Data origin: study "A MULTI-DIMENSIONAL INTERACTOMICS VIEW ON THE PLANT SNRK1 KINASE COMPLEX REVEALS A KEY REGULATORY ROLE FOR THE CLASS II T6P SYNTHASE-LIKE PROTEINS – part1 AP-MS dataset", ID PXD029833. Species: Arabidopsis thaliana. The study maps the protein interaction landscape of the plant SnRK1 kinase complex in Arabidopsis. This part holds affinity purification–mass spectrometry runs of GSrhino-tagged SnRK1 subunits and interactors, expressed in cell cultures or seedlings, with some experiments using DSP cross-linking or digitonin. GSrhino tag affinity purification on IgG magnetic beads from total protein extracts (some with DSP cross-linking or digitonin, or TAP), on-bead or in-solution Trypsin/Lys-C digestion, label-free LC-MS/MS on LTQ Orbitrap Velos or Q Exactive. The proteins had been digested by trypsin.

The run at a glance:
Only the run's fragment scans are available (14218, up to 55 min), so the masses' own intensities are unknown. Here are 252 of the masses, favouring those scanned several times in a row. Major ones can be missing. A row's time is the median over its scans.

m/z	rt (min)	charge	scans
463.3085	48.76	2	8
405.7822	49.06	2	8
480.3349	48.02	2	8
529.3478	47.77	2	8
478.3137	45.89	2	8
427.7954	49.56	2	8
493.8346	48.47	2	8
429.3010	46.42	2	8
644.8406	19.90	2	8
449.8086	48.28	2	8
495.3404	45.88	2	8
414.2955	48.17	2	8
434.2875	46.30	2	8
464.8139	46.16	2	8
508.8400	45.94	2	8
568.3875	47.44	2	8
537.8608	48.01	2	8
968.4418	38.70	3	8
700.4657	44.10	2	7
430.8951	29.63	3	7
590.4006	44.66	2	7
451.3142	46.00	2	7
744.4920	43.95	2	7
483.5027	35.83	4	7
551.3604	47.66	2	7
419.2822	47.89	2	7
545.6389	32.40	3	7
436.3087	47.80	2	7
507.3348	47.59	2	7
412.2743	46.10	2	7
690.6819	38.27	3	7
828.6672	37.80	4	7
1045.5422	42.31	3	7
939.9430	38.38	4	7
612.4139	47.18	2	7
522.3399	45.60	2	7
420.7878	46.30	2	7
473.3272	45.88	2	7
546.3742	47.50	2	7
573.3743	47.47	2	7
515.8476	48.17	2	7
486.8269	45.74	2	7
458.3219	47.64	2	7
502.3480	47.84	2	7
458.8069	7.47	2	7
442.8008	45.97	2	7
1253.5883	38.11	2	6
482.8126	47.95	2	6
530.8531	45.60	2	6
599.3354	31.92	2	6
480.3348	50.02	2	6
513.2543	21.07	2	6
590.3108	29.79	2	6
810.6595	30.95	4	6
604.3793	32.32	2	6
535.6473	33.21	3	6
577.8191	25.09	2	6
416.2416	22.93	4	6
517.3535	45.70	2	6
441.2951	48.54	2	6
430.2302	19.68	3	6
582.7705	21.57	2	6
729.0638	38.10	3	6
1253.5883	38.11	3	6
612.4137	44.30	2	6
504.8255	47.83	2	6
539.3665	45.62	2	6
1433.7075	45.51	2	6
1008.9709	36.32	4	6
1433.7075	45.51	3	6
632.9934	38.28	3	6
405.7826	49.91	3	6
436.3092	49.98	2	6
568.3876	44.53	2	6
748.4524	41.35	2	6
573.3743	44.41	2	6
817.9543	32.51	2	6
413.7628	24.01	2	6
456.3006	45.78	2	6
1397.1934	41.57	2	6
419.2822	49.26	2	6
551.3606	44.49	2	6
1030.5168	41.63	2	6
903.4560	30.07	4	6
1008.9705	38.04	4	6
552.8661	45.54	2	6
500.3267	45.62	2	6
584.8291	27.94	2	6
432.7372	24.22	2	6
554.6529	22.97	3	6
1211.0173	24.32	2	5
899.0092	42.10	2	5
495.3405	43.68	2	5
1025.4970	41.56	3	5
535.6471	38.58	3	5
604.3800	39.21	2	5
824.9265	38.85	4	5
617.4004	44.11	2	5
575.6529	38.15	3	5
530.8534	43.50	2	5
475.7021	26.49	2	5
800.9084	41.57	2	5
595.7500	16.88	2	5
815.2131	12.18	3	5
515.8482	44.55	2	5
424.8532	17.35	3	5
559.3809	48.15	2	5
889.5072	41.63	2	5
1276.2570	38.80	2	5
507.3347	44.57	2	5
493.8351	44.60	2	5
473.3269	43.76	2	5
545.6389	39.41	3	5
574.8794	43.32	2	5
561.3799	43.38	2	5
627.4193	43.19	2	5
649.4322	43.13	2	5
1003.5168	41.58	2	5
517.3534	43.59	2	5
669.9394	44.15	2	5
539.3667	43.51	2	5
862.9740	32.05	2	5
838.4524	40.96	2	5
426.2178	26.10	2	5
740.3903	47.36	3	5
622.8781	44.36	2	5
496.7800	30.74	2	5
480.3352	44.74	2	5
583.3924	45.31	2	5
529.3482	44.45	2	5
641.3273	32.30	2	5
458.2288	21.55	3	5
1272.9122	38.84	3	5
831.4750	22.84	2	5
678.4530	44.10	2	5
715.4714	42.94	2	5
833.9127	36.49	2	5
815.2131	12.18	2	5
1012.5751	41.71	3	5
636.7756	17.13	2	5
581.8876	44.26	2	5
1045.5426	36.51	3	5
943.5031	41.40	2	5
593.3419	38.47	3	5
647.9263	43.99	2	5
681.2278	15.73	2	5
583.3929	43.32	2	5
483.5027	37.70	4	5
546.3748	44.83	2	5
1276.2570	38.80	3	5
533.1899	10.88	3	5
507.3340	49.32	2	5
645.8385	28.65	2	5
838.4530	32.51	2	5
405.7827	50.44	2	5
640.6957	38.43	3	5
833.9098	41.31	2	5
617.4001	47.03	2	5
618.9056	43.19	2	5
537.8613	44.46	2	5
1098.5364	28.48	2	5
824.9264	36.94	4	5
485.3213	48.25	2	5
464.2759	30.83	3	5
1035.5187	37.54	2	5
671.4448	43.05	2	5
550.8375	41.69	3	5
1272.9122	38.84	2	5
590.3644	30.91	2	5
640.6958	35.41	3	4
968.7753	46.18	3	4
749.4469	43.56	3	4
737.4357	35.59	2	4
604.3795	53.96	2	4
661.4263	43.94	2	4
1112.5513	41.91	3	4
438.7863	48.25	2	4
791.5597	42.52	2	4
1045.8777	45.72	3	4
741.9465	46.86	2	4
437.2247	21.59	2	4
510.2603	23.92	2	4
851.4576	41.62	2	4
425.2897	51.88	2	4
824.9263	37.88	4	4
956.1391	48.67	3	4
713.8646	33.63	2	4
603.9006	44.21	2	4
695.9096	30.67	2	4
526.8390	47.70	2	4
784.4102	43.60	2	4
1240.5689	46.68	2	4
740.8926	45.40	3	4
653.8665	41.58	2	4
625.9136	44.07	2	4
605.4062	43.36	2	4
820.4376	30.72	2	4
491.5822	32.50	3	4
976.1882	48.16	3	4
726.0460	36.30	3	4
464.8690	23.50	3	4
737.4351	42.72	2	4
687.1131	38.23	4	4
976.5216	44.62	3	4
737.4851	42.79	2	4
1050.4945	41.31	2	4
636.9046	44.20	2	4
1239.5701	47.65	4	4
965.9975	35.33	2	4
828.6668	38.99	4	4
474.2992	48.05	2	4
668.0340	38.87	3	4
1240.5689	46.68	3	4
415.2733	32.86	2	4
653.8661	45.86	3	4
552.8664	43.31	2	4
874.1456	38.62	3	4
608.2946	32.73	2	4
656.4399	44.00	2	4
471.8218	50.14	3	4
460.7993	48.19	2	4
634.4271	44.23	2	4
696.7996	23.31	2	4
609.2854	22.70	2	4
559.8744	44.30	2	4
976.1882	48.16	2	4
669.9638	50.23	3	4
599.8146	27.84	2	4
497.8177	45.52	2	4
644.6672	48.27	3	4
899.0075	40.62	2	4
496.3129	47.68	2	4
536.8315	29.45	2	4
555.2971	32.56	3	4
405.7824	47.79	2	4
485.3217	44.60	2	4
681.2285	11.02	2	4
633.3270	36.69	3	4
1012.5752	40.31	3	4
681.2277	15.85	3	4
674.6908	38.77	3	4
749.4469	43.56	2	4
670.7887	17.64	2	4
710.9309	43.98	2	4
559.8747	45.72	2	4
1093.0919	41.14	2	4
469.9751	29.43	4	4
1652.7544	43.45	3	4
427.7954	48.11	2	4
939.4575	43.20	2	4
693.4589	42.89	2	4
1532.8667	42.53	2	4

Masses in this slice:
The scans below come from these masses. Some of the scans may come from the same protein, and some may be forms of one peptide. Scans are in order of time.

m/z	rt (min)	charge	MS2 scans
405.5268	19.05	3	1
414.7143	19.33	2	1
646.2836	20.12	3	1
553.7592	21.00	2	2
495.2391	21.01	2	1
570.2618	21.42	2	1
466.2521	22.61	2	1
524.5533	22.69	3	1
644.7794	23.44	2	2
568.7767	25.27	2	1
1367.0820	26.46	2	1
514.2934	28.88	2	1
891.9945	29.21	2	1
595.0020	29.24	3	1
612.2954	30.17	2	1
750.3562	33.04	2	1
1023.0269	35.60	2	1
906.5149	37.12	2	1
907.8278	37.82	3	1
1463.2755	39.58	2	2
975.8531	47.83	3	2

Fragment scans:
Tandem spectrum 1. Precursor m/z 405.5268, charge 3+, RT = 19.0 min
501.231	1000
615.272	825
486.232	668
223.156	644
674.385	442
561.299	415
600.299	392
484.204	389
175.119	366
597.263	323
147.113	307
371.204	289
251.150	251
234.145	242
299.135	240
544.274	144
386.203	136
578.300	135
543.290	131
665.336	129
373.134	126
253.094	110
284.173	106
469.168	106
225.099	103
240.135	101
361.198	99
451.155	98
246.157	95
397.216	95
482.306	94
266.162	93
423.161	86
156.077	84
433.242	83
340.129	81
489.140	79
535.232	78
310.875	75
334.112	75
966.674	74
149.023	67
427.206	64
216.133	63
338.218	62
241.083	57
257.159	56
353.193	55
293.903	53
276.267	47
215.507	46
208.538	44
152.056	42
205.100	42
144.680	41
Best match: KQEDVEDSHK
Reliability: 99%
Source protein: Cell division cycle 5-like protein (CDC5, P92948)
What each peak is:
501.231	1000 b4+
615.272	825 y5+
486.232	668 y4+
223.156	644 ?
674.385	442 ?
561.299	415 ?
600.299	392 b5+
484.204	389 b4-NH3+
175.119	366 ?
597.263	323 y5-H2O+
147.113	307 y1+
371.204	289 y3+
251.150	251 ?
234.145	242 ?
299.135	240 y5-H2O++
544.274	144 ?
386.203	136 b3+
578.300	135 ?
543.290	131 ?
665.336	129 ?
373.134	126 int. QED
253.094	110 ?
284.173	106 y2+
469.168	106 int. EDSH
225.099	103 int. SH
240.135	101 b2-NH3+
361.198	99 ?
451.155	98 ?
246.157	95 ?
397.216	95 ?
482.306	94 ?
266.162	93 y2-H2O+
423.161	86 ?
156.077	84 ?
433.242	83 ?
340.129	81 ?
489.140	79 ?
535.232	78 ?
310.875	75 ?
334.112	75 ?
966.674	74 ?
149.023	67 ?
427.206	64 ?
216.133	63 ?
338.218	62 ?
241.083	57 ?
257.159	56 b2+
353.193	55 y3-H2O+
293.903	53 ?
276.267	47 ?
215.507	46 ?
208.538	44 ?
152.056	42 ?
205.100	42 ?
144.680	41 ?

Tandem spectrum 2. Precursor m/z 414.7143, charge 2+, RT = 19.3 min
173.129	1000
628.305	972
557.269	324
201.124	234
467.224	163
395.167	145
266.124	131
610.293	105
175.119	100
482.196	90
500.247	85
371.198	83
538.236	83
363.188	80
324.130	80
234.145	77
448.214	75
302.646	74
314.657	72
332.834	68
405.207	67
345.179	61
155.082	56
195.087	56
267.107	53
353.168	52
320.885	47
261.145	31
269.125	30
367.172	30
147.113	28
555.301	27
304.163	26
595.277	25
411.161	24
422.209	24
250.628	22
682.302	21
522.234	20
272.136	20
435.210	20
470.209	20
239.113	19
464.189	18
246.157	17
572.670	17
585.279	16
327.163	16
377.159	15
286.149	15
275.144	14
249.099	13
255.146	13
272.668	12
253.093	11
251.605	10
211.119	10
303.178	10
Best match: SLAGHESK
Reliability: 99%
Source protein: U4/U6 small nuclear ribonucleoprotein PRP4-like protein (LIS, O22212)
What each peak is:
173.129	1000 a2+
628.305	972 y6+
557.269	324 y5+
201.124	234 b2+
467.224	163 ?
395.167	145 int. AGHE
266.124	131 int. AGH
610.293	105 y6-H2O+
175.119	100 ?
482.196	90 ?
500.247	85 y4+
371.198	83 y7++
538.236	83 ?
363.188	80 y3+
324.130	80 int. GHE
234.145	77 y2+
448.214	75 ?
302.646	74 ?
314.657	72 y6++
332.834	68 ?
405.207	67 ?
345.179	61 y3-H2O+
155.082	56 ?
195.087	56 int. GH
267.107	53 int. HE
353.168	52 ?
320.885	47 ?
261.145	31 ?
269.125	30 ?
367.172	30 ?
147.113	28 y1+
555.301	27 ?
304.163	26 ?
595.277	25 ?
411.161	24 int. GHES
422.209	24 ?
250.628	22 y4++
682.302	21 ?
522.234	20 ?
272.136	20 ?
435.210	20 ?
470.209	20 ?
239.113	19 int. HE-CO
464.189	18 ?
246.157	17 ?
572.670	17 ?
585.279	16 ?
327.163	16 ?
377.159	15 ?
286.149	15 ?
275.144	14 ?
249.099	13 int. HE-H2O
255.146	13 ?
272.668	12 ?
253.093	11 ?
251.605	10 ?
211.119	10 ?
303.178	10 ?

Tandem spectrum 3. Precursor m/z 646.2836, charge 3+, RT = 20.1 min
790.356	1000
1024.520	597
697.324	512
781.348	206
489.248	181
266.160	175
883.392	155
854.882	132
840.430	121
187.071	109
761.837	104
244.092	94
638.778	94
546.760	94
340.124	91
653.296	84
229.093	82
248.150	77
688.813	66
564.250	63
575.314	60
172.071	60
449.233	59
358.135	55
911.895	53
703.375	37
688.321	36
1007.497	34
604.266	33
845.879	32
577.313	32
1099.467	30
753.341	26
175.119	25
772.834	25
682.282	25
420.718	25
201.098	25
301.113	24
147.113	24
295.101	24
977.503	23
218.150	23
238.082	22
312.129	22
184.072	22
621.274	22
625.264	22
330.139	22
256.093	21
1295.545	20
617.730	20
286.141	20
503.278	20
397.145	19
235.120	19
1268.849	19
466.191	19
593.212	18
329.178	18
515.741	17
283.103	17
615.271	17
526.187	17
Best match: GGGGEGEVSDDHHQTQQAK
Reliability: 99%
Source protein: Protein FAR1-RELATED SEQUENCE 12 (FRS12, Q3E7I5)
What each peak is:
790.356	1000 y14++
1024.520	597 ?
697.324	512 y12++
781.348	206 y14-H2O++
489.248	181 y8++
266.160	175 ?
883.392	155 y16++
854.882	132 y15++
840.430	121 y7+
187.071	109 int. GE
761.837	104 y13++
244.092	94 int. GGE
638.778	94 y11-H2O++
546.760	94 y9++
340.124	91 b5-H2O+
653.296	84 ?
229.093	82 b4+
248.150	77 ?
688.813	66 y12-NH3++
564.250	63 ?
575.314	60 y5+
172.071	60 b3+
449.233	59 ?
358.135	55 b5+
911.895	53 y17++
703.375	37 y6+
688.321	36 y12-H2O++
1007.497	34 ?
604.266	33 y10++
845.879	32 y15-H2O++
577.313	32 ?
1099.467	30 ?
753.341	26 y13-NH3++
175.119	25 ?
772.834	25 ?
682.282	25 ?
420.718	25 y7++
201.098	25 a4+
301.113	24 int. GGGE
147.113	24 y1+
295.101	24 ?
977.503	23 y8+
218.150	23 y2+
238.082	22 ?
312.129	22 ?
184.072	22 ?
621.274	22 ?
625.264	22 b8-H2O+
330.139	22 a5+
256.093	21 ?
1295.545	20 ?
617.730	20 b13++
286.141	20 int. GEV
503.278	20 ?
397.145	19 b6-H2O+
235.120	19 ?
1268.849	19 ?
466.191	19 ?
593.212	18 ?
329.178	18 y3-NH3+
515.741	17 ?
283.103	17 ?
615.271	17 ?
526.187	17 b7-H2O+

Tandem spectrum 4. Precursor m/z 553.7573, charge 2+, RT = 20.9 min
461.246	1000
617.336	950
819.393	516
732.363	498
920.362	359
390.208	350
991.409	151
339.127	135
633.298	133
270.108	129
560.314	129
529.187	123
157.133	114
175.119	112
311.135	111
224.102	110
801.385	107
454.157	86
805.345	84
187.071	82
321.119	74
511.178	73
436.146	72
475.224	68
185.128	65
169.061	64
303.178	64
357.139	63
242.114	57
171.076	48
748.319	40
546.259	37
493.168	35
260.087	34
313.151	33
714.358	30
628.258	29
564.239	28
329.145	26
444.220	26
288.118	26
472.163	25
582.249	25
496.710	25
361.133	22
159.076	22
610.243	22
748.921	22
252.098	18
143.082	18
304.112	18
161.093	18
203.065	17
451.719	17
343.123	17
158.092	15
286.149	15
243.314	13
Best match: EGTSDGVASQR
Reliability: 99%
Source protein: Cleavage and polyadenylation specificity factor subunit 1 (CPSF160, Q9FGR0)
What each peak is:
461.246	1000 y4+
617.336	950 y6+
819.393	516 y8+
732.363	498 y7+
920.362	359 ?
390.208	350 y3+
991.409	151 ?
339.127	135 ?
633.298	133 ?
270.108	129 b3-H2O+
560.314	129 y5+
529.187	123 b6-H2O+
157.133	114 ?
175.119	112 y1+
311.135	111 ?
224.102	110 ?
801.385	107 y8-H2O+
454.157	86 ?
805.345	84 ?
187.071	82 b2+
321.119	74 ?
511.178	73 ?
436.146	72 ?
475.224	68 ?
185.128	65 ?
169.061	64 b2-H2O+
303.178	64 y2+
357.139	63 b4-H2O+
242.114	57 ?
171.076	48 ?
748.319	40 ?
546.259	37 ?
493.168	35 ?
260.087	34 int. SDG
313.151	33 ?
714.358	30 y7-H2O+
628.258	29 b7-H2O+
564.239	28 ?
329.145	26 ?
444.220	26 y4-NH3+
288.118	26 b3+
472.163	25 b5-H2O+
582.249	25 ?
496.710	25 ?
361.133	22 int. GTSD
159.076	22 a2+
610.243	22 ?
748.921	22 ?
252.098	18 ?
143.082	18 ?
304.112	18 int. TSD
161.093	18 ?
203.065	17 int. SD
451.719	17 y9-H2O++
343.123	17 ?
158.092	15 y1-NH3+
286.149	15 y2-NH3+
243.314	13 ?

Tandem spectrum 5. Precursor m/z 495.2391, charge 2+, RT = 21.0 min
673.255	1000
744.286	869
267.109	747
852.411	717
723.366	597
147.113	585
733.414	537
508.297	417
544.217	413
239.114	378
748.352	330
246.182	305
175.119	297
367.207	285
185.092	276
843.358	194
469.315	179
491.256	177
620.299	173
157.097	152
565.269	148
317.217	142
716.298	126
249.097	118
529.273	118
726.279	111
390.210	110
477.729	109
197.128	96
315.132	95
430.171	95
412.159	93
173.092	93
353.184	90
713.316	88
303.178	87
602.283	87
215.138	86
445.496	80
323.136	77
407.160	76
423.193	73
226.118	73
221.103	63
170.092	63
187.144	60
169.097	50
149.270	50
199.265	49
Best match: HEYNEAVK
Reliability: 99%
Source protein: DDB1- and CUL4-associated factor 13 (AT9943_LOCUS16950, A0A7G2F4C7)
What each peak is:
673.255	1000 b5+
744.286	869 b6+
267.109	747 b2+
852.411	717 y7+
723.366	597 y6+
147.113	585 y1+
733.414	537 ?
508.297	417 ?
544.217	413 b4+
239.114	378 a2+
748.352	330 ?
246.182	305 y2+
175.119	297 ?
367.207	285 ?
185.092	276 ?
843.358	194 b7+
469.315	179 ?
491.256	177 ?
620.299	173 ?
157.097	152 ?
565.269	148 ?
317.217	142 y3+
716.298	126 a6+
249.097	118 b2-H2O+
529.273	118 ?
726.279	111 b6-H2O+
390.210	110 ?
477.729	109 ?
197.128	96 ?
315.132	95 ?
430.171	95 b3+
412.159	93 b3-H2O+
173.092	93 ?
353.184	90 y6-H2O++
713.316	88 ?
303.178	87 ?
602.283	87 ?
215.138	86 ?
445.496	80 ?
323.136	77 ?
407.160	76 ?
423.193	73 ?
226.118	73 ?
221.103	63 ?
170.092	63 ?
187.144	60 ?
169.097	50 ?
149.270	50 ?
199.265	49 ?

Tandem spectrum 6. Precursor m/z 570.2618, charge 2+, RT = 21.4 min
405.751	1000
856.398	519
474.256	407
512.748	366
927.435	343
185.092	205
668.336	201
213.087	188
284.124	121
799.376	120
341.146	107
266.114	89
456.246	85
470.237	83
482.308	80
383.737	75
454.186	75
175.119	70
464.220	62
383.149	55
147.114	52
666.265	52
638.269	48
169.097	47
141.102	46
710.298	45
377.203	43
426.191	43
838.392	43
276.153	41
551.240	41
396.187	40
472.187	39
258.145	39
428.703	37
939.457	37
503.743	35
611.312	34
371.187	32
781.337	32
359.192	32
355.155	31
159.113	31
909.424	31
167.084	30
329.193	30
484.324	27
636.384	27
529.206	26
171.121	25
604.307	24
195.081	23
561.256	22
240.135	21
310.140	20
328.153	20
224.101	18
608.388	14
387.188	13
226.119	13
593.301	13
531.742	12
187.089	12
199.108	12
Best match: DPAGMGHPTEK
Reliability: 99%
Source protein: ATP sulfurylase 4, chloroplastic (APS4, Q9S7D8) (or a close relative)
What each peak is:
405.751	1000 ?
856.398	519 y8+
474.256	407 y4+
512.748	366 y10++
927.435	343 y9+
185.092	205 a2+
668.336	201 y6+
213.087	188 b2+
284.124	121 b3+
799.376	120 y7+
341.146	107 b4+
266.114	89 b3-H2O+
456.246	85 y4-H2O+
470.237	83 ?
482.308	80 ?
383.737	75 ?
454.186	75 ?
175.119	70 ?
464.220	62 y9++
383.149	55 int. GMGH
147.114	52 y1+
666.265	52 b7+
638.269	48 a7+
169.097	47 int. PA
141.102	46 int. PA-CO
710.298	45 ?
377.203	43 y3+
426.191	43 ?
838.392	43 y8-H2O+
276.153	41 y2+
551.240	41 int. PAGMGH
396.187	40 ?
472.187	39 b5+
258.145	39 y2-H2O+
428.703	37 y8++
939.457	37 ?
503.743	35 y10-H2O++
611.312	34 y5+
371.187	32 ?
781.337	32 ?
359.192	32 y3-H2O+
355.155	31 ?
159.113	31 ?
909.424	31 y9-H2O+
167.084	30 ?
329.193	30 ?
484.324	27 ?
636.384	27 ?
529.206	26 b6+
171.121	25 ?
604.307	24 ?
195.081	23 ?
561.256	22 parent-H2O++
240.135	21 ?
310.140	20 ?
328.153	20 ?
224.101	18 ?
608.388	14 ?
387.188	13 ?
226.119	13 int. PAG
593.301	13 y5-H2O+
531.742	12 ?
187.089	12 ?
199.108	12 int. PT

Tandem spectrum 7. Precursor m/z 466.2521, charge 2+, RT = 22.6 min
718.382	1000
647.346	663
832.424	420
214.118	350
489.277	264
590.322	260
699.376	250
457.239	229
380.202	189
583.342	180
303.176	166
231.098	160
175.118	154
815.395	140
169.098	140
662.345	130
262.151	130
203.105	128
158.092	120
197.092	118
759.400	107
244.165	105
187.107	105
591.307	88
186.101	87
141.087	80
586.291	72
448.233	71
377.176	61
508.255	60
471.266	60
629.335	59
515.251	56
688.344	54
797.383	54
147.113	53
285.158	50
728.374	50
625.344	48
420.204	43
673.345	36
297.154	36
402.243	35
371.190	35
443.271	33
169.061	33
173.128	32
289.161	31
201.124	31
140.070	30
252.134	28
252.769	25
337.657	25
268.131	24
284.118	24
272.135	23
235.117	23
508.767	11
Best match: VNAGTSLNR
Reliability: 99%
Source protein: Protein ESSENTIAL FOR POTEXVIRUS ACCUMULATION 1 (EXA1, Q9FMM3)
What each peak is:
718.382	1000 y7+
647.346	663 y6+
832.424	420 y8+
214.118	350 b2+
489.277	264 y4+
590.322	260 y5+
699.376	250 ?
457.239	229 parent-H2O++
380.202	189 ?
583.342	180 ?
303.176	166 ?
231.098	160 ?
175.118	154 y1+
815.395	140 y8-NH3+
169.098	140 ?
662.345	130 ?
262.151	130 ?
203.105	128 ?
158.092	120 y1-NH3+
197.092	118 b2-NH3+
759.400	107 ?
244.165	105 ?
187.107	105 ?
591.307	88 ?
186.101	87 ?
141.087	80 ?
586.291	72 ?
448.233	71 ?
377.176	61 ?
508.255	60 ?
471.266	60 y4-H2O+
629.335	59 y6-H2O+
515.251	56 ?
688.344	54 ?
797.383	54 ?
147.113	53 ?
285.158	50 b3+
728.374	50 ?
625.344	48 ?
420.204	43 ?
673.345	36 ?
297.154	36 ?
402.243	35 y3+
371.190	35 ?
443.271	33 ?
169.061	33 ?
173.128	32 int. SL-CO
289.161	31 y2+
201.124	31 int. SL
140.070	30 ?
252.134	28 ?
252.769	25 ?
337.657	25 ?
268.131	24 b3-NH3+
284.118	24 ?
272.135	23 y2-NH3+
235.117	23 ?
508.767	11 ?

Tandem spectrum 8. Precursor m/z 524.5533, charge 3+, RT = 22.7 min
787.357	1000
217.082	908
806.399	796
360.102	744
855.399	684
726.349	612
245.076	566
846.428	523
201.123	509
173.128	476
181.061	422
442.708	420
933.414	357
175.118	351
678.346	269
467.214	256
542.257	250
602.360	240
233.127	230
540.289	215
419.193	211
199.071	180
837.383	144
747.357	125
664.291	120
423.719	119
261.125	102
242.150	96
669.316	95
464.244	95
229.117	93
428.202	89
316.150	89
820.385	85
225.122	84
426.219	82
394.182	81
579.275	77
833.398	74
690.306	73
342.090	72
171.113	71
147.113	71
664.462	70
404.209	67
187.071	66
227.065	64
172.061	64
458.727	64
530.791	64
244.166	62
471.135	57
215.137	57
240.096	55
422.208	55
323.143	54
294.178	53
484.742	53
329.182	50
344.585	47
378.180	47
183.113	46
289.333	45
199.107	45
Best match: DEDEDIEGEGHQAK
Reliability: 99%
Source protein: Cleavage and polyadenylation specificity factor subunit 1 (CPSF160, Q9FGR0)
What each peak is:
787.357	1000 ?
217.082	908 a2+
806.399	796 ?
360.102	744 b3+
855.399	684 y8+
726.349	612 y7+
245.076	566 b2+
846.428	523 ?
201.123	509 y2-NH3+
173.128	476 ?
181.061	422 ?
442.708	420 ?
933.414	357 ?
175.118	351 ?
678.346	269 ?
467.214	256 ?
542.257	250 y10++
602.360	240 ?
233.127	230 ?
540.289	215 y5+
419.193	211 y8-H2O++
199.071	180 ?
837.383	144 y8-H2O+
747.357	125 ?
664.291	120 y12++
423.719	119 ?
261.125	102 ?
242.150	96 ?
669.316	95 ?
464.244	95 ?
229.117	93 int. DI
428.202	89 y8++
316.150	89 ?
820.385	85 ?
225.122	84 ?
426.219	82 ?
394.182	81 int. GHQA
579.275	77 ?
833.398	74 ?
690.306	73 ?
342.090	72 b3-H2O+
171.113	71 ?
147.113	71 y1+
664.462	70 ?
404.209	67 ?
187.071	66 int. EG
227.065	64 b2-H2O+
172.061	64 ?
458.727	64 ?
530.791	64 ?
244.166	62 ?
471.135	57 b4-H2O+
215.137	57 ?
240.096	55 ?
422.208	55 ?
323.143	54 ?
294.178	53 ?
484.742	53 y9++
329.182	50 y3-NH3+
344.585	47 ?
378.180	47 ?
183.113	46 ?
289.333	45 ?
199.107	45 ?

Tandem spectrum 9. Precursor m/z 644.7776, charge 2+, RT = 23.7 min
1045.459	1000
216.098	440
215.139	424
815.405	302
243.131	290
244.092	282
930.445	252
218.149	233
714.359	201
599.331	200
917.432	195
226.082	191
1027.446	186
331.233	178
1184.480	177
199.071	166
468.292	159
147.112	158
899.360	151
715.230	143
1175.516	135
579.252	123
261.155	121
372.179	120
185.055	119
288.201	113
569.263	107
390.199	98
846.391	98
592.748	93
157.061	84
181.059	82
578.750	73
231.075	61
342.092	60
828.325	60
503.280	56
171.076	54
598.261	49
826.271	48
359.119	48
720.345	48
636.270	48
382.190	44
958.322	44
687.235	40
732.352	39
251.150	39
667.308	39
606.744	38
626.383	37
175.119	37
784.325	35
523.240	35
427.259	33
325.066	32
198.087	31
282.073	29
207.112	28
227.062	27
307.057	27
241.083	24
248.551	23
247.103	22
Best match: NEDDTDMHLAK
Reliability: 99%
Source protein: Uncharacterized protein F14G9.10 (F14G9.10, Q9C7K4)
What each peak is:
1045.459	1000 y9+
216.098	440 a2+
215.139	424 ?
815.405	302 y7+
243.131	290 ?
244.092	282 b2+
930.445	252 ?
218.149	233 y2+
714.359	201 y6+
599.331	200 y5+
917.432	195 ?
226.082	191 b2-H2O+
1027.446	186 y9-H2O+
331.233	178 y3+
1184.480	177 ?
199.071	166 ?
468.292	159 y4+
147.112	158 y1+
899.360	151 ?
715.230	143 ?
1175.516	135 ?
579.252	123 ?
261.155	121 ?
372.179	120 ?
185.055	119 ?
288.201	113 ?
569.263	107 ?
390.199	98 ?
846.391	98 ?
592.748	93 ?
157.061	84 ?
181.059	82 ?
578.750	73 y10-H2O++
231.075	61 ?
342.092	60 b3-NH3+
828.325	60 ?
503.280	56 ?
171.076	54 ?
598.261	49 ?
826.271	48 ?
359.119	48 b3+
720.345	48 ?
636.270	48 ?
382.190	44 int. MHL
958.322	44 b8+
687.235	40 ?
732.352	39 ?
251.150	39 int. HL
667.308	39 ?
606.744	38 ?
626.383	37 ?
175.119	37 ?
784.325	35 ?
523.240	35 ?
427.259	33 ?
325.066	32 ?
198.087	31 ?
282.073	29 ?
207.112	28 ?
227.062	27 ?
307.057	27 ?
241.083	24 ?
248.551	23 ?
247.103	22 ?

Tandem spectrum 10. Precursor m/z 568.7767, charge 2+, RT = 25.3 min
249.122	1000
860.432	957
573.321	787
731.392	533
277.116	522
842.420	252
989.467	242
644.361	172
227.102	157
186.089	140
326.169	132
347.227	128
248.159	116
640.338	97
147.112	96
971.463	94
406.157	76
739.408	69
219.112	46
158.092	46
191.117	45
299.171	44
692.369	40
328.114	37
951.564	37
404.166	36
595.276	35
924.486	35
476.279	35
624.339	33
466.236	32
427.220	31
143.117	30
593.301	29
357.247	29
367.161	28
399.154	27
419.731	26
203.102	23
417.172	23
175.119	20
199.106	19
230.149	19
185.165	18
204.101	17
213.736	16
Best match: FEESAPEVTK
Reliability: 99%
Source protein: Uncharacterized protein F14G9.10 (F14G9.10, Q9C7K4)
What each peak is:
249.122	1000 a2+
860.432	957 y8+
573.321	787 y5+
731.392	533 y7+
277.116	522 b2+
842.420	252 y8-H2O+
989.467	242 y9+
644.361	172 y6+
227.102	157 int. PE
186.089	140 ?
326.169	132 int. PEV
347.227	128 y3+
248.159	116 y2+
640.338	97 ?
147.112	96 y1+
971.463	94 y9-H2O+
406.157	76 b3+
739.408	69 ?
219.112	46 ?
158.092	46 ?
191.117	45 ?
299.171	44 ?
692.369	40 ?
328.114	37 ?
951.564	37 ?
404.166	36 ?
595.276	35 ?
924.486	35 ?
476.279	35 ?
624.339	33 ?
466.236	32 ?
427.220	31 int. PEVT
143.117	30 ?
593.301	29 ?
357.247	29 ?
367.161	28 ?
399.154	27 ?
419.731	26 ?
203.102	23 ?
417.172	23 ?
175.119	20 ?
199.106	19 int. PE-CO
230.149	19 y2-H2O+
185.165	18 ?
204.101	17 ?
213.736	16 ?

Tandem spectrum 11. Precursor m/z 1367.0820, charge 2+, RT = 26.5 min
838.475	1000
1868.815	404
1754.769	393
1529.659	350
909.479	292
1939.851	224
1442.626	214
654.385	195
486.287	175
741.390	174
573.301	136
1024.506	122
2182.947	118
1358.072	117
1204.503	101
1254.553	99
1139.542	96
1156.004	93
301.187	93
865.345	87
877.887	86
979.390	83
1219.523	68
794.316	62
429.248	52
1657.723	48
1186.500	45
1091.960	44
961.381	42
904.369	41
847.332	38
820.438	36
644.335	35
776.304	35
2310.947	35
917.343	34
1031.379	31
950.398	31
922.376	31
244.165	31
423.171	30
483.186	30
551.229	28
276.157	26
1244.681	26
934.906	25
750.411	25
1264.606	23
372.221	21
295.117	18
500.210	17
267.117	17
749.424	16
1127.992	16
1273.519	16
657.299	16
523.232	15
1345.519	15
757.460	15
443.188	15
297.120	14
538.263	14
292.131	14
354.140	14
Best match: MYQGAGGEAGGPGASGMDDDAPPASGGAGPK
Reliability: 99%
Source protein: Heat shock 70 kDa protein 1 (HSP70-1, P22953)
What each peak is:
838.475	1000 ?
1868.815	404 y22+
1754.769	393 y20+
1529.659	350 y17+
909.479	292 y11+
1939.851	224 y23+
1442.626	214 y16+
654.385	195 ?
486.287	175 ?
741.390	174 y9+
573.301	136 y7+
1024.506	122 y12+
2182.947	118 y26+
1358.072	117 parent-H2O++
1204.503	101 b14+
1254.553	99 y14+
1139.542	96 y13+
1156.004	93 y28++
301.187	93 y3+
865.345	87 b9+
877.887	86 y20++
979.390	83 b11+
1219.523	68 ?
794.316	62 b8+
429.248	52 y5+
1657.723	48 y19+
1186.500	45 b14-H2O+
1091.960	44 y26++
961.381	42 b11-H2O+
904.369	41 b10-H2O+
847.332	38 b9-H2O+
820.438	36 y10-H2O+
644.335	35 y8+
776.304	35 b8-H2O+
2310.947	35 ?
917.343	34 ?
1031.379	31 ?
950.398	31 ?
922.376	31 b10+
244.165	31 y2+
423.171	30 b3+
483.186	30 ?
551.229	28 b5+
276.157	26 ?
1244.681	26 ?
934.906	25 y22++
750.411	25 ?
1264.606	23 ?
372.221	21 y4+
295.117	18 b2+
500.210	17 ?
267.117	17 a2+
749.424	16 ?
1127.992	16 ?
1273.519	16 b15-H2O+
657.299	16 ?
523.232	15 a5+
1345.519	15 ?
757.460	15 ?
443.188	15 ?
297.120	14 ?
538.263	14 ?
292.131	14 int. YQ
354.140	14 ?

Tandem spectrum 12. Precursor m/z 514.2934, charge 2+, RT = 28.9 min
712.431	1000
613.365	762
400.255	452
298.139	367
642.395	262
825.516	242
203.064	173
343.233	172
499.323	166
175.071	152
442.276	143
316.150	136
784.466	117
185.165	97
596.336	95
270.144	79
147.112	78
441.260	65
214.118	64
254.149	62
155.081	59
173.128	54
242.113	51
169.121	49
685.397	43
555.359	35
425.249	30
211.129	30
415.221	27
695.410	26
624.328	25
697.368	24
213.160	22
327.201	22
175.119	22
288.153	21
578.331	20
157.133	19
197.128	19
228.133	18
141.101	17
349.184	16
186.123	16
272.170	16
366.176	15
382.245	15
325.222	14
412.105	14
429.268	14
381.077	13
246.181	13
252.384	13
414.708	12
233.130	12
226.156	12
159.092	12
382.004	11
Best match: DSLVNVGPVK
Reliability: 99%
Source protein: Cleavage and polyadenylation specificity factor subunit 1 (CPSF160, Q9FGR0)
What each peak is:
712.431	1000 y7+
613.365	762 y6+
400.255	452 y4+
298.139	367 b3-H2O+
642.395	262 ?
825.516	242 y8+
203.064	173 b2+
343.233	172 y3+
499.323	166 y5+
175.071	152 a2+
442.276	143 ?
316.150	136 b3+
784.466	117 ?
185.165	97 int. LV-CO
596.336	95 y6-NH3+
270.144	79 ?
147.112	78 y1+
441.260	65 ?
214.118	64 int. VN
254.149	62 int. VGP
155.081	59 int. GP
173.128	54 ?
242.113	51 ?
169.121	49 ?
685.397	43 ?
555.359	35 ?
425.249	30 ?
211.129	30 ?
415.221	27 b4+
695.410	26 y7-NH3+
624.328	25 ?
697.368	24 ?
213.160	22 int. LV
327.201	22 int. LVN
175.119	22 ?
288.153	21 a3+
578.331	20 ?
157.133	19 ?
197.128	19 int. PV
228.133	18 ?
141.101	17 ?
349.184	16 ?
186.123	16 int. VN-CO
272.170	16 ?
366.176	15 ?
382.245	15 y4-H2O+
325.222	14 y3-H2O+
412.105	14 ?
429.268	14 ?
381.077	13 ?
246.181	13 y2+
252.384	13 ?
414.708	12 ?
233.130	12 ?
226.156	12 ?
159.092	12 ?
382.004	11 ?

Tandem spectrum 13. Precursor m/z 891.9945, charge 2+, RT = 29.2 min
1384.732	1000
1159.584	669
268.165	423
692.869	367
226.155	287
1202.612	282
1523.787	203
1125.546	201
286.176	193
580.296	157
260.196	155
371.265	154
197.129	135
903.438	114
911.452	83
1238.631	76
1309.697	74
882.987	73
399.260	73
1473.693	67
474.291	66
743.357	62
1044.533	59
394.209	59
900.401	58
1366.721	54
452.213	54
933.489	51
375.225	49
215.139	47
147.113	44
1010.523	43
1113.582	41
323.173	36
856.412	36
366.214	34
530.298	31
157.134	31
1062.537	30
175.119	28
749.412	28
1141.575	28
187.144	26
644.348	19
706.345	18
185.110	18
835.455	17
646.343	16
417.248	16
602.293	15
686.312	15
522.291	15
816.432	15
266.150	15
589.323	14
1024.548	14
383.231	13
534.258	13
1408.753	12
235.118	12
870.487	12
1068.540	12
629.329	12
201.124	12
Best match: LTAIPKPEGSVTDVDLK
Reliability: 99%
Source protein: Probable desiccation-related protein LEA14 (LEA14, O03983)
What each peak is:
1384.732	1000 y13+
1159.584	669 y11+
268.165	423 b3-H2O+
692.869	367 y13++
226.155	287 int. PK
1202.612	282 ?
1523.787	203 b15+
1125.546	201 ?
286.176	193 b3+
580.296	157 y11++
260.196	155 y2+
371.265	154 a4+
197.129	135 b2-H2O+
903.438	114 ?
911.452	83 ?
1238.631	76 ?
1309.697	74 b13+
882.987	73 parent-H2O++
399.260	73 b4+
1473.693	67 ?
474.291	66 y4+
743.357	62 ?
1044.533	59 ?
394.209	59 ?
900.401	58 ?
1366.721	54 y13-H2O+
452.213	54 ?
933.489	51 y9+
375.225	49 y3+
215.139	47 b2+
147.113	44 y1+
1010.523	43 ?
1113.582	41 ?
323.173	36 ?
856.412	36 ?
366.214	34 ?
530.298	31 ?
157.134	31 ?
1062.537	30 y10+
175.119	28 ?
749.412	28 y14++
1141.575	28 y11-H2O+
187.144	26 a2+
644.348	19 y12++
706.345	18 ?
185.110	18 ?
835.455	17 y16++
646.343	16 b13-H2O++
417.248	16 ?
602.293	15 ?
686.312	15 ?
522.291	15 ?
816.432	15 ?
266.150	15 ?
589.323	14 y5+
1024.548	14 ?
383.231	13 int. TAIP
534.258	13 ?
1408.753	12 b14+
235.118	12 ?
870.487	12 ?
1068.540	12 ?
629.329	12 ?
201.124	12 int. VT

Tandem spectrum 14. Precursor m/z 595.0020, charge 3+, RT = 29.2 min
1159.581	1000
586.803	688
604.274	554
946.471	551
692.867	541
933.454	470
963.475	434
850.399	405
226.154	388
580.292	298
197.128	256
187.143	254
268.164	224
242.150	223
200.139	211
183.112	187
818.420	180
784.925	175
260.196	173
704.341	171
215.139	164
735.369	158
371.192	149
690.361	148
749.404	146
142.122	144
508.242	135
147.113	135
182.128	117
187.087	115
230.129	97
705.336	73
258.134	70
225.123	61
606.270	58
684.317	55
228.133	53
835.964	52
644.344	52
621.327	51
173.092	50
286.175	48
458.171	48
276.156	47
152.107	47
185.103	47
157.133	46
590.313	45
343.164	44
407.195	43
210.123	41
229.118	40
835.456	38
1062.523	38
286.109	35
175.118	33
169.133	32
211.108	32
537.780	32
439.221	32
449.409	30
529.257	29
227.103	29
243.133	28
Same neutral mass as scan 13, at another charge and at about the same time. Shared peaks include that scan's y2+, y10+, y11+, y11++, y12++, y13++, y14++ and y16++.
Best match: LTAIPKPEGSVTDVDLK
Reliability: 99%
Source protein: Probable desiccation-related protein LEA14 (LEA14, O03983)
What each peak is:
1159.581	1000 y11+
586.803	688 ?
604.274	554 ?
946.471	551 ?
692.867	541 y13++
933.454	470 ?
963.475	434 ?
850.399	405 ?
226.154	388 ?
580.292	298 y11++
197.128	256 b2-H2O+
187.143	254 a2+
268.164	224 b3-H2O+
242.150	223 ?
200.139	211 ?
183.112	187 ?
818.420	180 ?
784.925	175 y15++
260.196	173 y2+
704.341	171 ?
215.139	164 b2+
735.369	158 ?
371.192	149 ?
690.361	148 y6+
749.404	146 y14++
142.122	144 ?
508.242	135 ?
147.113	135 y1+
182.128	117 ?
187.087	115 ?
230.129	97 ?
705.336	73 ?
258.134	70 ?
225.123	61 ?
606.270	58 ?
684.317	55 ?
228.133	53 ?
835.964	52 y16++ isotope
644.344	52 y12++
621.327	51 ?
173.092	50 ?
286.175	48 b3+
458.171	48 ?
276.156	47 ?
152.107	47 ?
185.103	47 ?
157.133	46 ?
590.313	45 ?
343.164	44 ?
407.195	43 ?
210.123	41 ?
229.118	40 ?
835.456	38 y16++
1062.523	38 y10+
286.109	35 ?
175.118	33 ?
169.133	32 ?
211.108	32 ?
537.780	32 ?
439.221	32 ?
449.409	30 ?
529.257	29 ?
227.103	29 ?
243.133	28 ?

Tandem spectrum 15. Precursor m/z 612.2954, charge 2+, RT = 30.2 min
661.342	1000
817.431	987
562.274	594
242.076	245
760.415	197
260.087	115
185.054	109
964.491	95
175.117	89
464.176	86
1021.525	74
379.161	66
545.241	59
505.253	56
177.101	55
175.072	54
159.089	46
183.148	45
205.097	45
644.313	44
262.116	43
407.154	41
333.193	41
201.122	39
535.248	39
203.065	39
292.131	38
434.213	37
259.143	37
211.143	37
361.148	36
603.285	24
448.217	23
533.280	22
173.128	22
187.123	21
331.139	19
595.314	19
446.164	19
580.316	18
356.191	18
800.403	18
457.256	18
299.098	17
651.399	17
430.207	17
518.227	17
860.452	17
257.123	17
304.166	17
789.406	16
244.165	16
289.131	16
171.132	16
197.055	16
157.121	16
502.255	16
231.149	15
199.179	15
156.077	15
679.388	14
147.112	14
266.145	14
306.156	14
Best match: DSGFGVVGAQMR
Reliability: 99%
Source protein: Zinc finger protein GIS3 (GIS3, Q9C9H1)
What each peak is:
661.342	1000 y6+
817.431	987 y8+
562.274	594 y5+
242.076	245 b3-H2O+
760.415	197 y7+
260.087	115 b3+
185.054	109 b2-H2O+
964.491	95 y9+
175.117	89 y1+
464.176	86 b5+
1021.525	74 y10+
379.161	66 a4+
545.241	59 ?
505.253	56 y4+
177.101	55 int. GF-CO
175.072	54 a2+
159.089	46 ?
183.148	45 ?
205.097	45 int. GF
644.313	44 ?
262.116	43 int. GFG
407.154	41 b4+
333.193	41 ?
201.122	39 ?
535.248	39 ?
203.065	39 b2+
292.131	38 ?
434.213	37 y3+
259.143	37 ?
211.143	37 ?
361.148	36 ?
603.285	24 parent-H2O++
448.217	23 ?
533.280	22 ?
173.128	22 ?
187.123	21 ?
331.139	19 int. AQM
595.314	19 ?
446.164	19 b5-H2O+
580.316	18 ?
356.191	18 int. VGAQ
800.403	18 y8-NH3+
457.256	18 ?
299.098	17 ?
651.399	17 ?
430.207	17 ?
518.227	17 ?
860.452	17 ?
257.123	17 int. GAQ
304.166	17 int. FGV
789.406	16 ?
244.165	16 ?
289.131	16 y2-NH3+
171.132	16 ?
197.055	16 ?
157.121	16 ?
502.255	16 ?
231.149	15 ?
199.179	15 ?
156.077	15 ?
679.388	14 ?
147.112	14 ?
266.145	14 ?
306.156	14 y2+

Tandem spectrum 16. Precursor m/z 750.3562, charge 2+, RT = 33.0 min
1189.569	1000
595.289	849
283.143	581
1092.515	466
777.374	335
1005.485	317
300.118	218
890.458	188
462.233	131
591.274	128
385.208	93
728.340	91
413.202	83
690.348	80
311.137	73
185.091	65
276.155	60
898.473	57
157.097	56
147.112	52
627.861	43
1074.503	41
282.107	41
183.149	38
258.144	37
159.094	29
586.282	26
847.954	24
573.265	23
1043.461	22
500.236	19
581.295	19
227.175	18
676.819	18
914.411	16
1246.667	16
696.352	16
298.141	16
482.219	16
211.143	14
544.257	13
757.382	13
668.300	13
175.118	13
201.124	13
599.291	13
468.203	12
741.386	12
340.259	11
Best match: FYPSDISVEWEK
Reliability: 99%
What each peak is:
1189.569	1000 y10+
595.289	849 y10++
283.143	581 a2+
1092.515	466 y9+
777.374	335 y6+
1005.485	317 y8+
300.118	218 int. PSD
890.458	188 y7+
462.233	131 y3+
591.274	128 y4+
385.208	93 ?
728.340	91 ?
413.202	83 int. PSDI
690.348	80 y5+
311.137	73 b2+
185.091	65 int. PS
276.155	60 y2+
898.473	57 ?
157.097	56 int. PS-CO
147.112	52 y1+
627.861	43 ?
1074.503	41 y9-H2O+
282.107	41 int. PSD-H2O
183.149	38 ?
258.144	37 y2-H2O+
159.094	29 ?
586.282	26 y10-H2O++
847.954	24 ?
573.265	23 y4-H2O+
1043.461	22 ?
500.236	19 int. PSDIS
581.295	19 ?
227.175	18 ?
676.819	18 y11++
914.411	16 ?
1246.667	16 ?
696.352	16 ?
298.141	16 ?
482.219	16 ?
211.143	14 ?
544.257	13 ?
757.382	13 ?
668.300	13 y11-NH3++
175.118	13 ?
201.124	13 int. IS
599.291	13 ?
468.203	12 ?
741.386	12 ?
340.259	11 ?

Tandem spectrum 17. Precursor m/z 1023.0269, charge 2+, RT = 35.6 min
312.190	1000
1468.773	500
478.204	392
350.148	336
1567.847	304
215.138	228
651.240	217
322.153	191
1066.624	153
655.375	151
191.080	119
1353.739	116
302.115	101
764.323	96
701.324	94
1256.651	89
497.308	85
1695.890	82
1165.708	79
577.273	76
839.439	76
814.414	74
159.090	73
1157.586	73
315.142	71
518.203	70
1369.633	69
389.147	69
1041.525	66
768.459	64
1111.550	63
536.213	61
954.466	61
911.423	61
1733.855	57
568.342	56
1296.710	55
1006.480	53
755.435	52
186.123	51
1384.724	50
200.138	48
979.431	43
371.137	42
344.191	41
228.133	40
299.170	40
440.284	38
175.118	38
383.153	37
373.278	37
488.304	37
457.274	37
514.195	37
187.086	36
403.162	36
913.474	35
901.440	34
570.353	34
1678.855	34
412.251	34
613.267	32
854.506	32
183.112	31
Best match: YWQVN[+0.9840]GMVGQLLSAGKPPV
Reliability: 99%
Source protein: Mitochondrial import inner membrane translocase subunit TIM10 (TIM10, Q9ZW33)
What each peak is:
312.190	1000 y3+
1468.773	500 y15+
478.204	392 b3+
350.148	336 b2+
1567.847	304 y16+
215.138	228 y2+
651.240	217 ?
322.153	191 a2+
1066.624	153 y11+
655.375	151 y7+
191.080	119 ?
1353.739	116 y14+
302.115	101 ?
764.323	96 ?
701.324	94 ?
1256.651	89 ?
497.308	85 y5+
1695.890	82 y17+
1165.708	79 ?
577.273	76 b4+
839.439	76 y17-H2O++
814.414	74 ?
159.090	73 imm(W)
1157.586	73 ?
315.142	71 int. WQ
518.203	70 ?
1369.633	69 ?
389.147	69 ?
1041.525	66 ?
768.459	64 y8+
1111.550	63 ?
536.213	61 ?
954.466	61 ?
911.423	61 ?
1733.855	57 b16+
568.342	56 y6+
1296.710	55 ?
1006.480	53 ?
755.435	52 ?
186.123	51 int. GK
1384.724	50 ?
200.138	48 int. QV-CO
979.431	43 b8+
371.137	42 ?
344.191	41 int. SAGK
228.133	40 int. QV
299.170	40 int. GQL
440.284	38 y4+
175.118	38 ?
383.153	37 ?
373.278	37 ?
488.304	37 ?
457.274	37 ?
514.195	37 ?
187.086	36 ?
403.162	36 int. VN[+0.9840]GM
913.474	35 ?
901.440	34 ?
570.353	34 ?
1678.855	34 y17-NH3+
412.251	34 int. GQLL
613.267	32 ?
854.506	32 ?
183.112	31 ?

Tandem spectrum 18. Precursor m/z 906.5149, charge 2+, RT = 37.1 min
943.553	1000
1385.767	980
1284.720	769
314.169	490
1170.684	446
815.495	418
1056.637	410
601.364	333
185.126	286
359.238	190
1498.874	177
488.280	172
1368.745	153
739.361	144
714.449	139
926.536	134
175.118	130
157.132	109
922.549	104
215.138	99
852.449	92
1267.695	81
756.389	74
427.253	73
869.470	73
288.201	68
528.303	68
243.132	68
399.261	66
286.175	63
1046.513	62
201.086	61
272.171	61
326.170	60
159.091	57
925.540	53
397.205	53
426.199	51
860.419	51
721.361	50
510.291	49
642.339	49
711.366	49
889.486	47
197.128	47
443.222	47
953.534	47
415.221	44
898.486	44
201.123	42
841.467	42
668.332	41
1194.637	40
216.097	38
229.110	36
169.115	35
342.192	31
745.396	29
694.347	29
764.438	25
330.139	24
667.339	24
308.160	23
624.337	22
Best match: LAELTNNIQTILEALR
Reliability: 99%
Source protein: La-related protein 1B (LARP1B, Q8RWR2)
What each peak is:
943.553	1000 y8+
1385.767	980 y12+
1284.720	769 y11+
314.169	490 b3+
1170.684	446 y10+
815.495	418 y7+
1056.637	410 y9+
601.364	333 y5+
185.126	286 b2+
359.238	190 y3+
1498.874	177 ?
488.280	172 y4+
1368.745	153 y12-NH3+
739.361	144 b7-NH3+
714.449	139 y6+
926.536	134 ?
175.118	130 y1+
157.132	109 a2+
922.549	104 ?
215.138	99 int. LT
852.449	92 b8-NH3+
1267.695	81 y11-NH3+
756.389	74 b7+
427.253	73 b4+
869.470	73 b8+
288.201	68 y2+
528.303	68 b5+
243.132	68 int. EL
399.261	66 a4+
286.175	63 a3+
1046.513	62 ?
201.086	61 int. AE
272.171	61 ?
326.170	60 ?
159.091	57 ?
925.540	53 y8-H2O+
397.205	53 ?
426.199	51 ?
860.419	51 ?
721.361	50 ?
510.291	49 b5-H2O+
642.339	49 b6+
711.366	49 ?
889.486	47 ?
197.128	47 int. LT-H2O
443.222	47 int. LTNN
953.534	47 ?
415.221	44 ?
898.486	44 ?
201.123	42 ?
841.467	42 ?
668.332	41 ?
1194.637	40 b11-NH3+
216.097	38 int. TN
229.110	36 ?
169.115	35 ?
342.192	31 ?
745.396	29 ?
694.347	29 ?
764.438	25 ?
330.139	24 int. TNN
667.339	24 ?
308.160	23 ?
624.337	22 b6-H2O+

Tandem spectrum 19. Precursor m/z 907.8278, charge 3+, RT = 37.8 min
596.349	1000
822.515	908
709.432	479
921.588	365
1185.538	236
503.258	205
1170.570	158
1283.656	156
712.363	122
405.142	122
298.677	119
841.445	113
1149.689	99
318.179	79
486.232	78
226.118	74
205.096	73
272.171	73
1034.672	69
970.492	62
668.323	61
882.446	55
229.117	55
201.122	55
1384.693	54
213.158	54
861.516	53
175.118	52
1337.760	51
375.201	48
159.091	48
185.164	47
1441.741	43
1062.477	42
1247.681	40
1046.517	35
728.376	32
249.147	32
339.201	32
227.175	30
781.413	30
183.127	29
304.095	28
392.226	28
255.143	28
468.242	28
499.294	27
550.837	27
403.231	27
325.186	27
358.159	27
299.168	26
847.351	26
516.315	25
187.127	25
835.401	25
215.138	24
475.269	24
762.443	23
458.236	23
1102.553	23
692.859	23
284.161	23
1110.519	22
Best match: GFLGQPQLEEALTGMDLVIIPAGVPR
Reliability: 99%
Source protein: Malate dehydrogenase 1, peroxisomal (PMDH1, O82399)
What each peak is:
596.349	1000 y6+
822.515	908 y8+
709.432	479 y7+
921.588	365 y9+
1185.538	236 ?
503.258	205 b5+
1170.570	158 b11+
1283.656	156 b12+
712.363	122 ?
405.142	122 int. TGMD
298.677	119 y6++
841.445	113 b8+
1149.689	99 y11+
318.179	79 b3+
486.232	78 b5-NH3+
226.118	74 int. QP
205.096	73 b2+
272.171	73 y2+
1034.672	69 y10+
970.492	62 b9+
668.323	61 int. PQLEEA
882.446	55 ?
229.117	55 int. DL
201.122	55 int. DL-CO
1384.693	54 b13+
213.158	54 int. LV
861.516	53 ?
175.118	52 y1+
1337.760	51 y13+
375.201	48 b4+
159.091	48 ?
185.164	47 int. LV-CO
1441.741	43 b14+
1062.477	42 ?
1247.681	40 ?
1046.517	35 ?
728.376	32 b7+
249.147	32 ?
339.201	32 int. PQL
227.175	30 int. II
781.413	30 ?
183.127	29 ?
304.095	28 int. GMD
392.226	28 ?
255.143	28 y2-NH3+
468.242	28 int. PQLE
499.294	27 y5+
550.837	27 ?
403.231	27 ?
325.186	27 int. PAGV
358.159	27 ?
299.168	26 int. LGQ
847.351	26 ?
516.315	25 ?
187.127	25 ?
835.401	25 ?
215.138	24 int. LT
475.269	24 ?
762.443	23 ?
458.236	23 ?
1102.553	23 ?
692.859	23 ?
284.161	23 ?
1110.519	22 ?

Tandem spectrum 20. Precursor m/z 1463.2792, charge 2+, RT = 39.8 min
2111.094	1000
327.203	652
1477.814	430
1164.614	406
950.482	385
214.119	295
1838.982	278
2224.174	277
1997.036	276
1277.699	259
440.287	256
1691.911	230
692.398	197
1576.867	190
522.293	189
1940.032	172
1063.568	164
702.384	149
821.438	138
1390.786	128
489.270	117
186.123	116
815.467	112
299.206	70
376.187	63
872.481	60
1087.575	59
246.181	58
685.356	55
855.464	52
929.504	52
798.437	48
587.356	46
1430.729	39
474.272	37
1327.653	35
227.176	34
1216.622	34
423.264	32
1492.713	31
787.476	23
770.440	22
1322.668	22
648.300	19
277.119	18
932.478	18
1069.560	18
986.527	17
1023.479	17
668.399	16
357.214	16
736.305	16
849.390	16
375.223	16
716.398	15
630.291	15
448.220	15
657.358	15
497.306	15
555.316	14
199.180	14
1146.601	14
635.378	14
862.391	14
Best match: NVLIFDLGGGTFDVSLLTIEEGIFEVK
Reliability: 99%
Source protein: Heat shock 70 kDa protein 1 (HSP70-1, P22953) (or a close relative)
What each peak is:
2111.094	1000 y20+
327.203	652 b3+
1477.814	430 y13+
1164.614	406 y10+
950.482	385 y8+
214.119	295 b2+
1838.982	278 y16+
2224.174	277 y21+
1997.036	276 y18+
1277.699	259 y11+
440.287	256 b4+
1691.911	230 y15+
692.398	197 y6+
1576.867	190 y14+
522.293	189 y4+
1940.032	172 y17+
1063.568	164 y9+
702.384	149 b6+
821.438	138 y7+
1390.786	128 y12+
489.270	117 int. LIFD
186.123	116 a2+
815.467	112 b7+
299.206	70 a3+
376.187	63 int. IFD
872.481	60 b8+
1087.575	59 b11+
246.181	58 y2+
685.356	55 b6-NH3+
855.464	52 b8-NH3+
929.504	52 b9+
798.437	48 b7-NH3+
587.356	46 b5+
1430.729	39 b14-H2O+
474.272	37 ?
1327.653	35 ?
227.176	34 int. LI
1216.622	34 ?
423.264	32 b4-NH3+
1492.713	31 ?
787.476	23 a7+
770.440	22 ?
1322.668	22 ?
648.300	19 ?
277.119	18 int. FE
932.478	18 y8-H2O+
1069.560	18 b11-H2O+
986.527	17 b10+
1023.479	17 ?
668.399	16 ?
357.214	16 y3-H2O+
736.305	16 ?
849.390	16 ?
375.223	16 y3+
716.398	15 ?
630.291	15 ?
448.220	15 ?
657.358	15 ?
497.306	15 ?
555.316	14 ?
199.180	14 int. LI-CO
1146.601	14 y10-H2O+
635.378	14 y5+
862.391	14 ?

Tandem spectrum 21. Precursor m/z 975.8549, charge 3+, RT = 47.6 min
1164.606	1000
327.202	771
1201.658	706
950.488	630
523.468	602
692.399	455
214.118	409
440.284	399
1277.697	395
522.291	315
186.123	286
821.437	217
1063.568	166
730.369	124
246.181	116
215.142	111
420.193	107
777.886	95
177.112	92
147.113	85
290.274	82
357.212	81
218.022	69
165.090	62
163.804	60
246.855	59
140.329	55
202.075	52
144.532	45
Same neutral mass as scan 20, in a different charge state, but 8 min later. Recurring here: scan 20's y2+, y4+, y6+, y7+, y8+, y9+, y10+ and y11+.
Best match: NVLIFDLGGGTFDVSLLTIEEGIFEVK
Reliability: 90%
Source protein: Heat shock 70 kDa protein 1 (HSP70-1, P22953) (or a close relative)
What each peak is:
1164.606	1000 y10+
327.202	771 b3+
1201.658	706 ?
950.488	630 y8+
523.468	602 ?
692.399	455 y6+
214.118	409 b2+
440.284	399 b4+
1277.697	395 y11+
522.291	315 y4+
186.123	286 a2+
821.437	217 y7+
1063.568	166 y9+
730.369	124 ?
246.181	116 y2+
215.142	111 ?
420.193	107 ?
777.886	95 ?
177.112	92 ?
147.113	85 y1+
290.274	82 ?
357.212	81 y3-H2O+
218.022	69 ?
165.090	62 ?
163.804	60 ?
246.855	59 ?
140.329	55 ?
202.075	52 ?
144.532	45 ?

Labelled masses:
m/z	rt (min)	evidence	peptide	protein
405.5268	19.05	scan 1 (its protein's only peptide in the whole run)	KQEDVEDSHK	CDC5 (rests on one peptide)
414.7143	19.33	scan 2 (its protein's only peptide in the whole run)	SLAGHESK	LIS (rests on one peptide)
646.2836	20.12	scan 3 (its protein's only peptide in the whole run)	GGGGEGEVSDDHHQTQQAK	FRS12 (rests on one peptide)
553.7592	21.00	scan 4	EGTSDGVASQR	CPSF160
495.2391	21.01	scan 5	HEYNEAVK	DDB1- and CUL4-associated factor 13 (A0A7G2F4C7)
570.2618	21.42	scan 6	DPAGMGHPTEK	APS4 (or a close relative)
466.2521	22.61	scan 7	VNAGTSLNR	EXA1
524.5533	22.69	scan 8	DEDEDIEGEGHQAK	CPSF160
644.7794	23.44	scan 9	NEDDTDMHLAK	F14G9.10
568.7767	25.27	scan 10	FEESAPEVTK	F14G9.10
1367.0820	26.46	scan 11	MYQGAGGEAGGPGASGMDDDAPPASGGAGPK	HSP70-1
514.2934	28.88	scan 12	DSLVNVGPVK	CPSF160
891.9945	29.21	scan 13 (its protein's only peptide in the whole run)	LTAIPKPEGSVTDVDLK	LEA14 (rests on one peptide)
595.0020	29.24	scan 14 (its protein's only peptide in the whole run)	LTAIPKPEGSVTDVDLK	LEA14 (rests on one peptide)
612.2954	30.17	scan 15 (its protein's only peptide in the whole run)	DSGFGVVGAQMR	GIS3 (rests on one peptide)
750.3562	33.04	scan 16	FYPSDISVEWEK	-
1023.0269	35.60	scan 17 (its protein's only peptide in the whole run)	YWQVN[+0.9840]GMVGQLLSAGKPPV	TIM10 (rests on one peptide)
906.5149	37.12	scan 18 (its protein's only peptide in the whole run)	LAELTNNIQTILEALR	LARP1B (rests on one peptide)
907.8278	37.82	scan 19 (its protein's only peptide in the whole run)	GFLGQPQLEEALTGMDLVIIPAGVPR	PMDH1 (rests on one peptide)
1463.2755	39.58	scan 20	NVLIFDLGGGTFDVSLLTIEEGIFEVK	HSP70-1 (or a close relative)
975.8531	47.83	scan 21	NVLIFDLGGGTFDVSLLTIEEGIFEVK	HSP70-1 (or a close relative)

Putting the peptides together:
- Scans 4, 8 and 12: 3 peptides of Cleavage and polyadenylation specificity factor subunit 1 (CPSF160, Q9FGR0). These scans cover residues 455-468, 509-518 and 923-933 of its 1442 residues.
- Scans 9 and 10: 2 peptides of Uncharacterized protein F14G9.10 (F14G9.10, Q9C7K4). These scans cover residues 217-226 and 520-530 of its 807 residues.
- Scans 11, 20 and 21: 2 peptides of Heat shock 70 kDa protein 1 (HSP70-1, P22953). These scans cover residues 200-226 and 616-646 of its 651 residues. 1 of the peptides could also come from a close relative.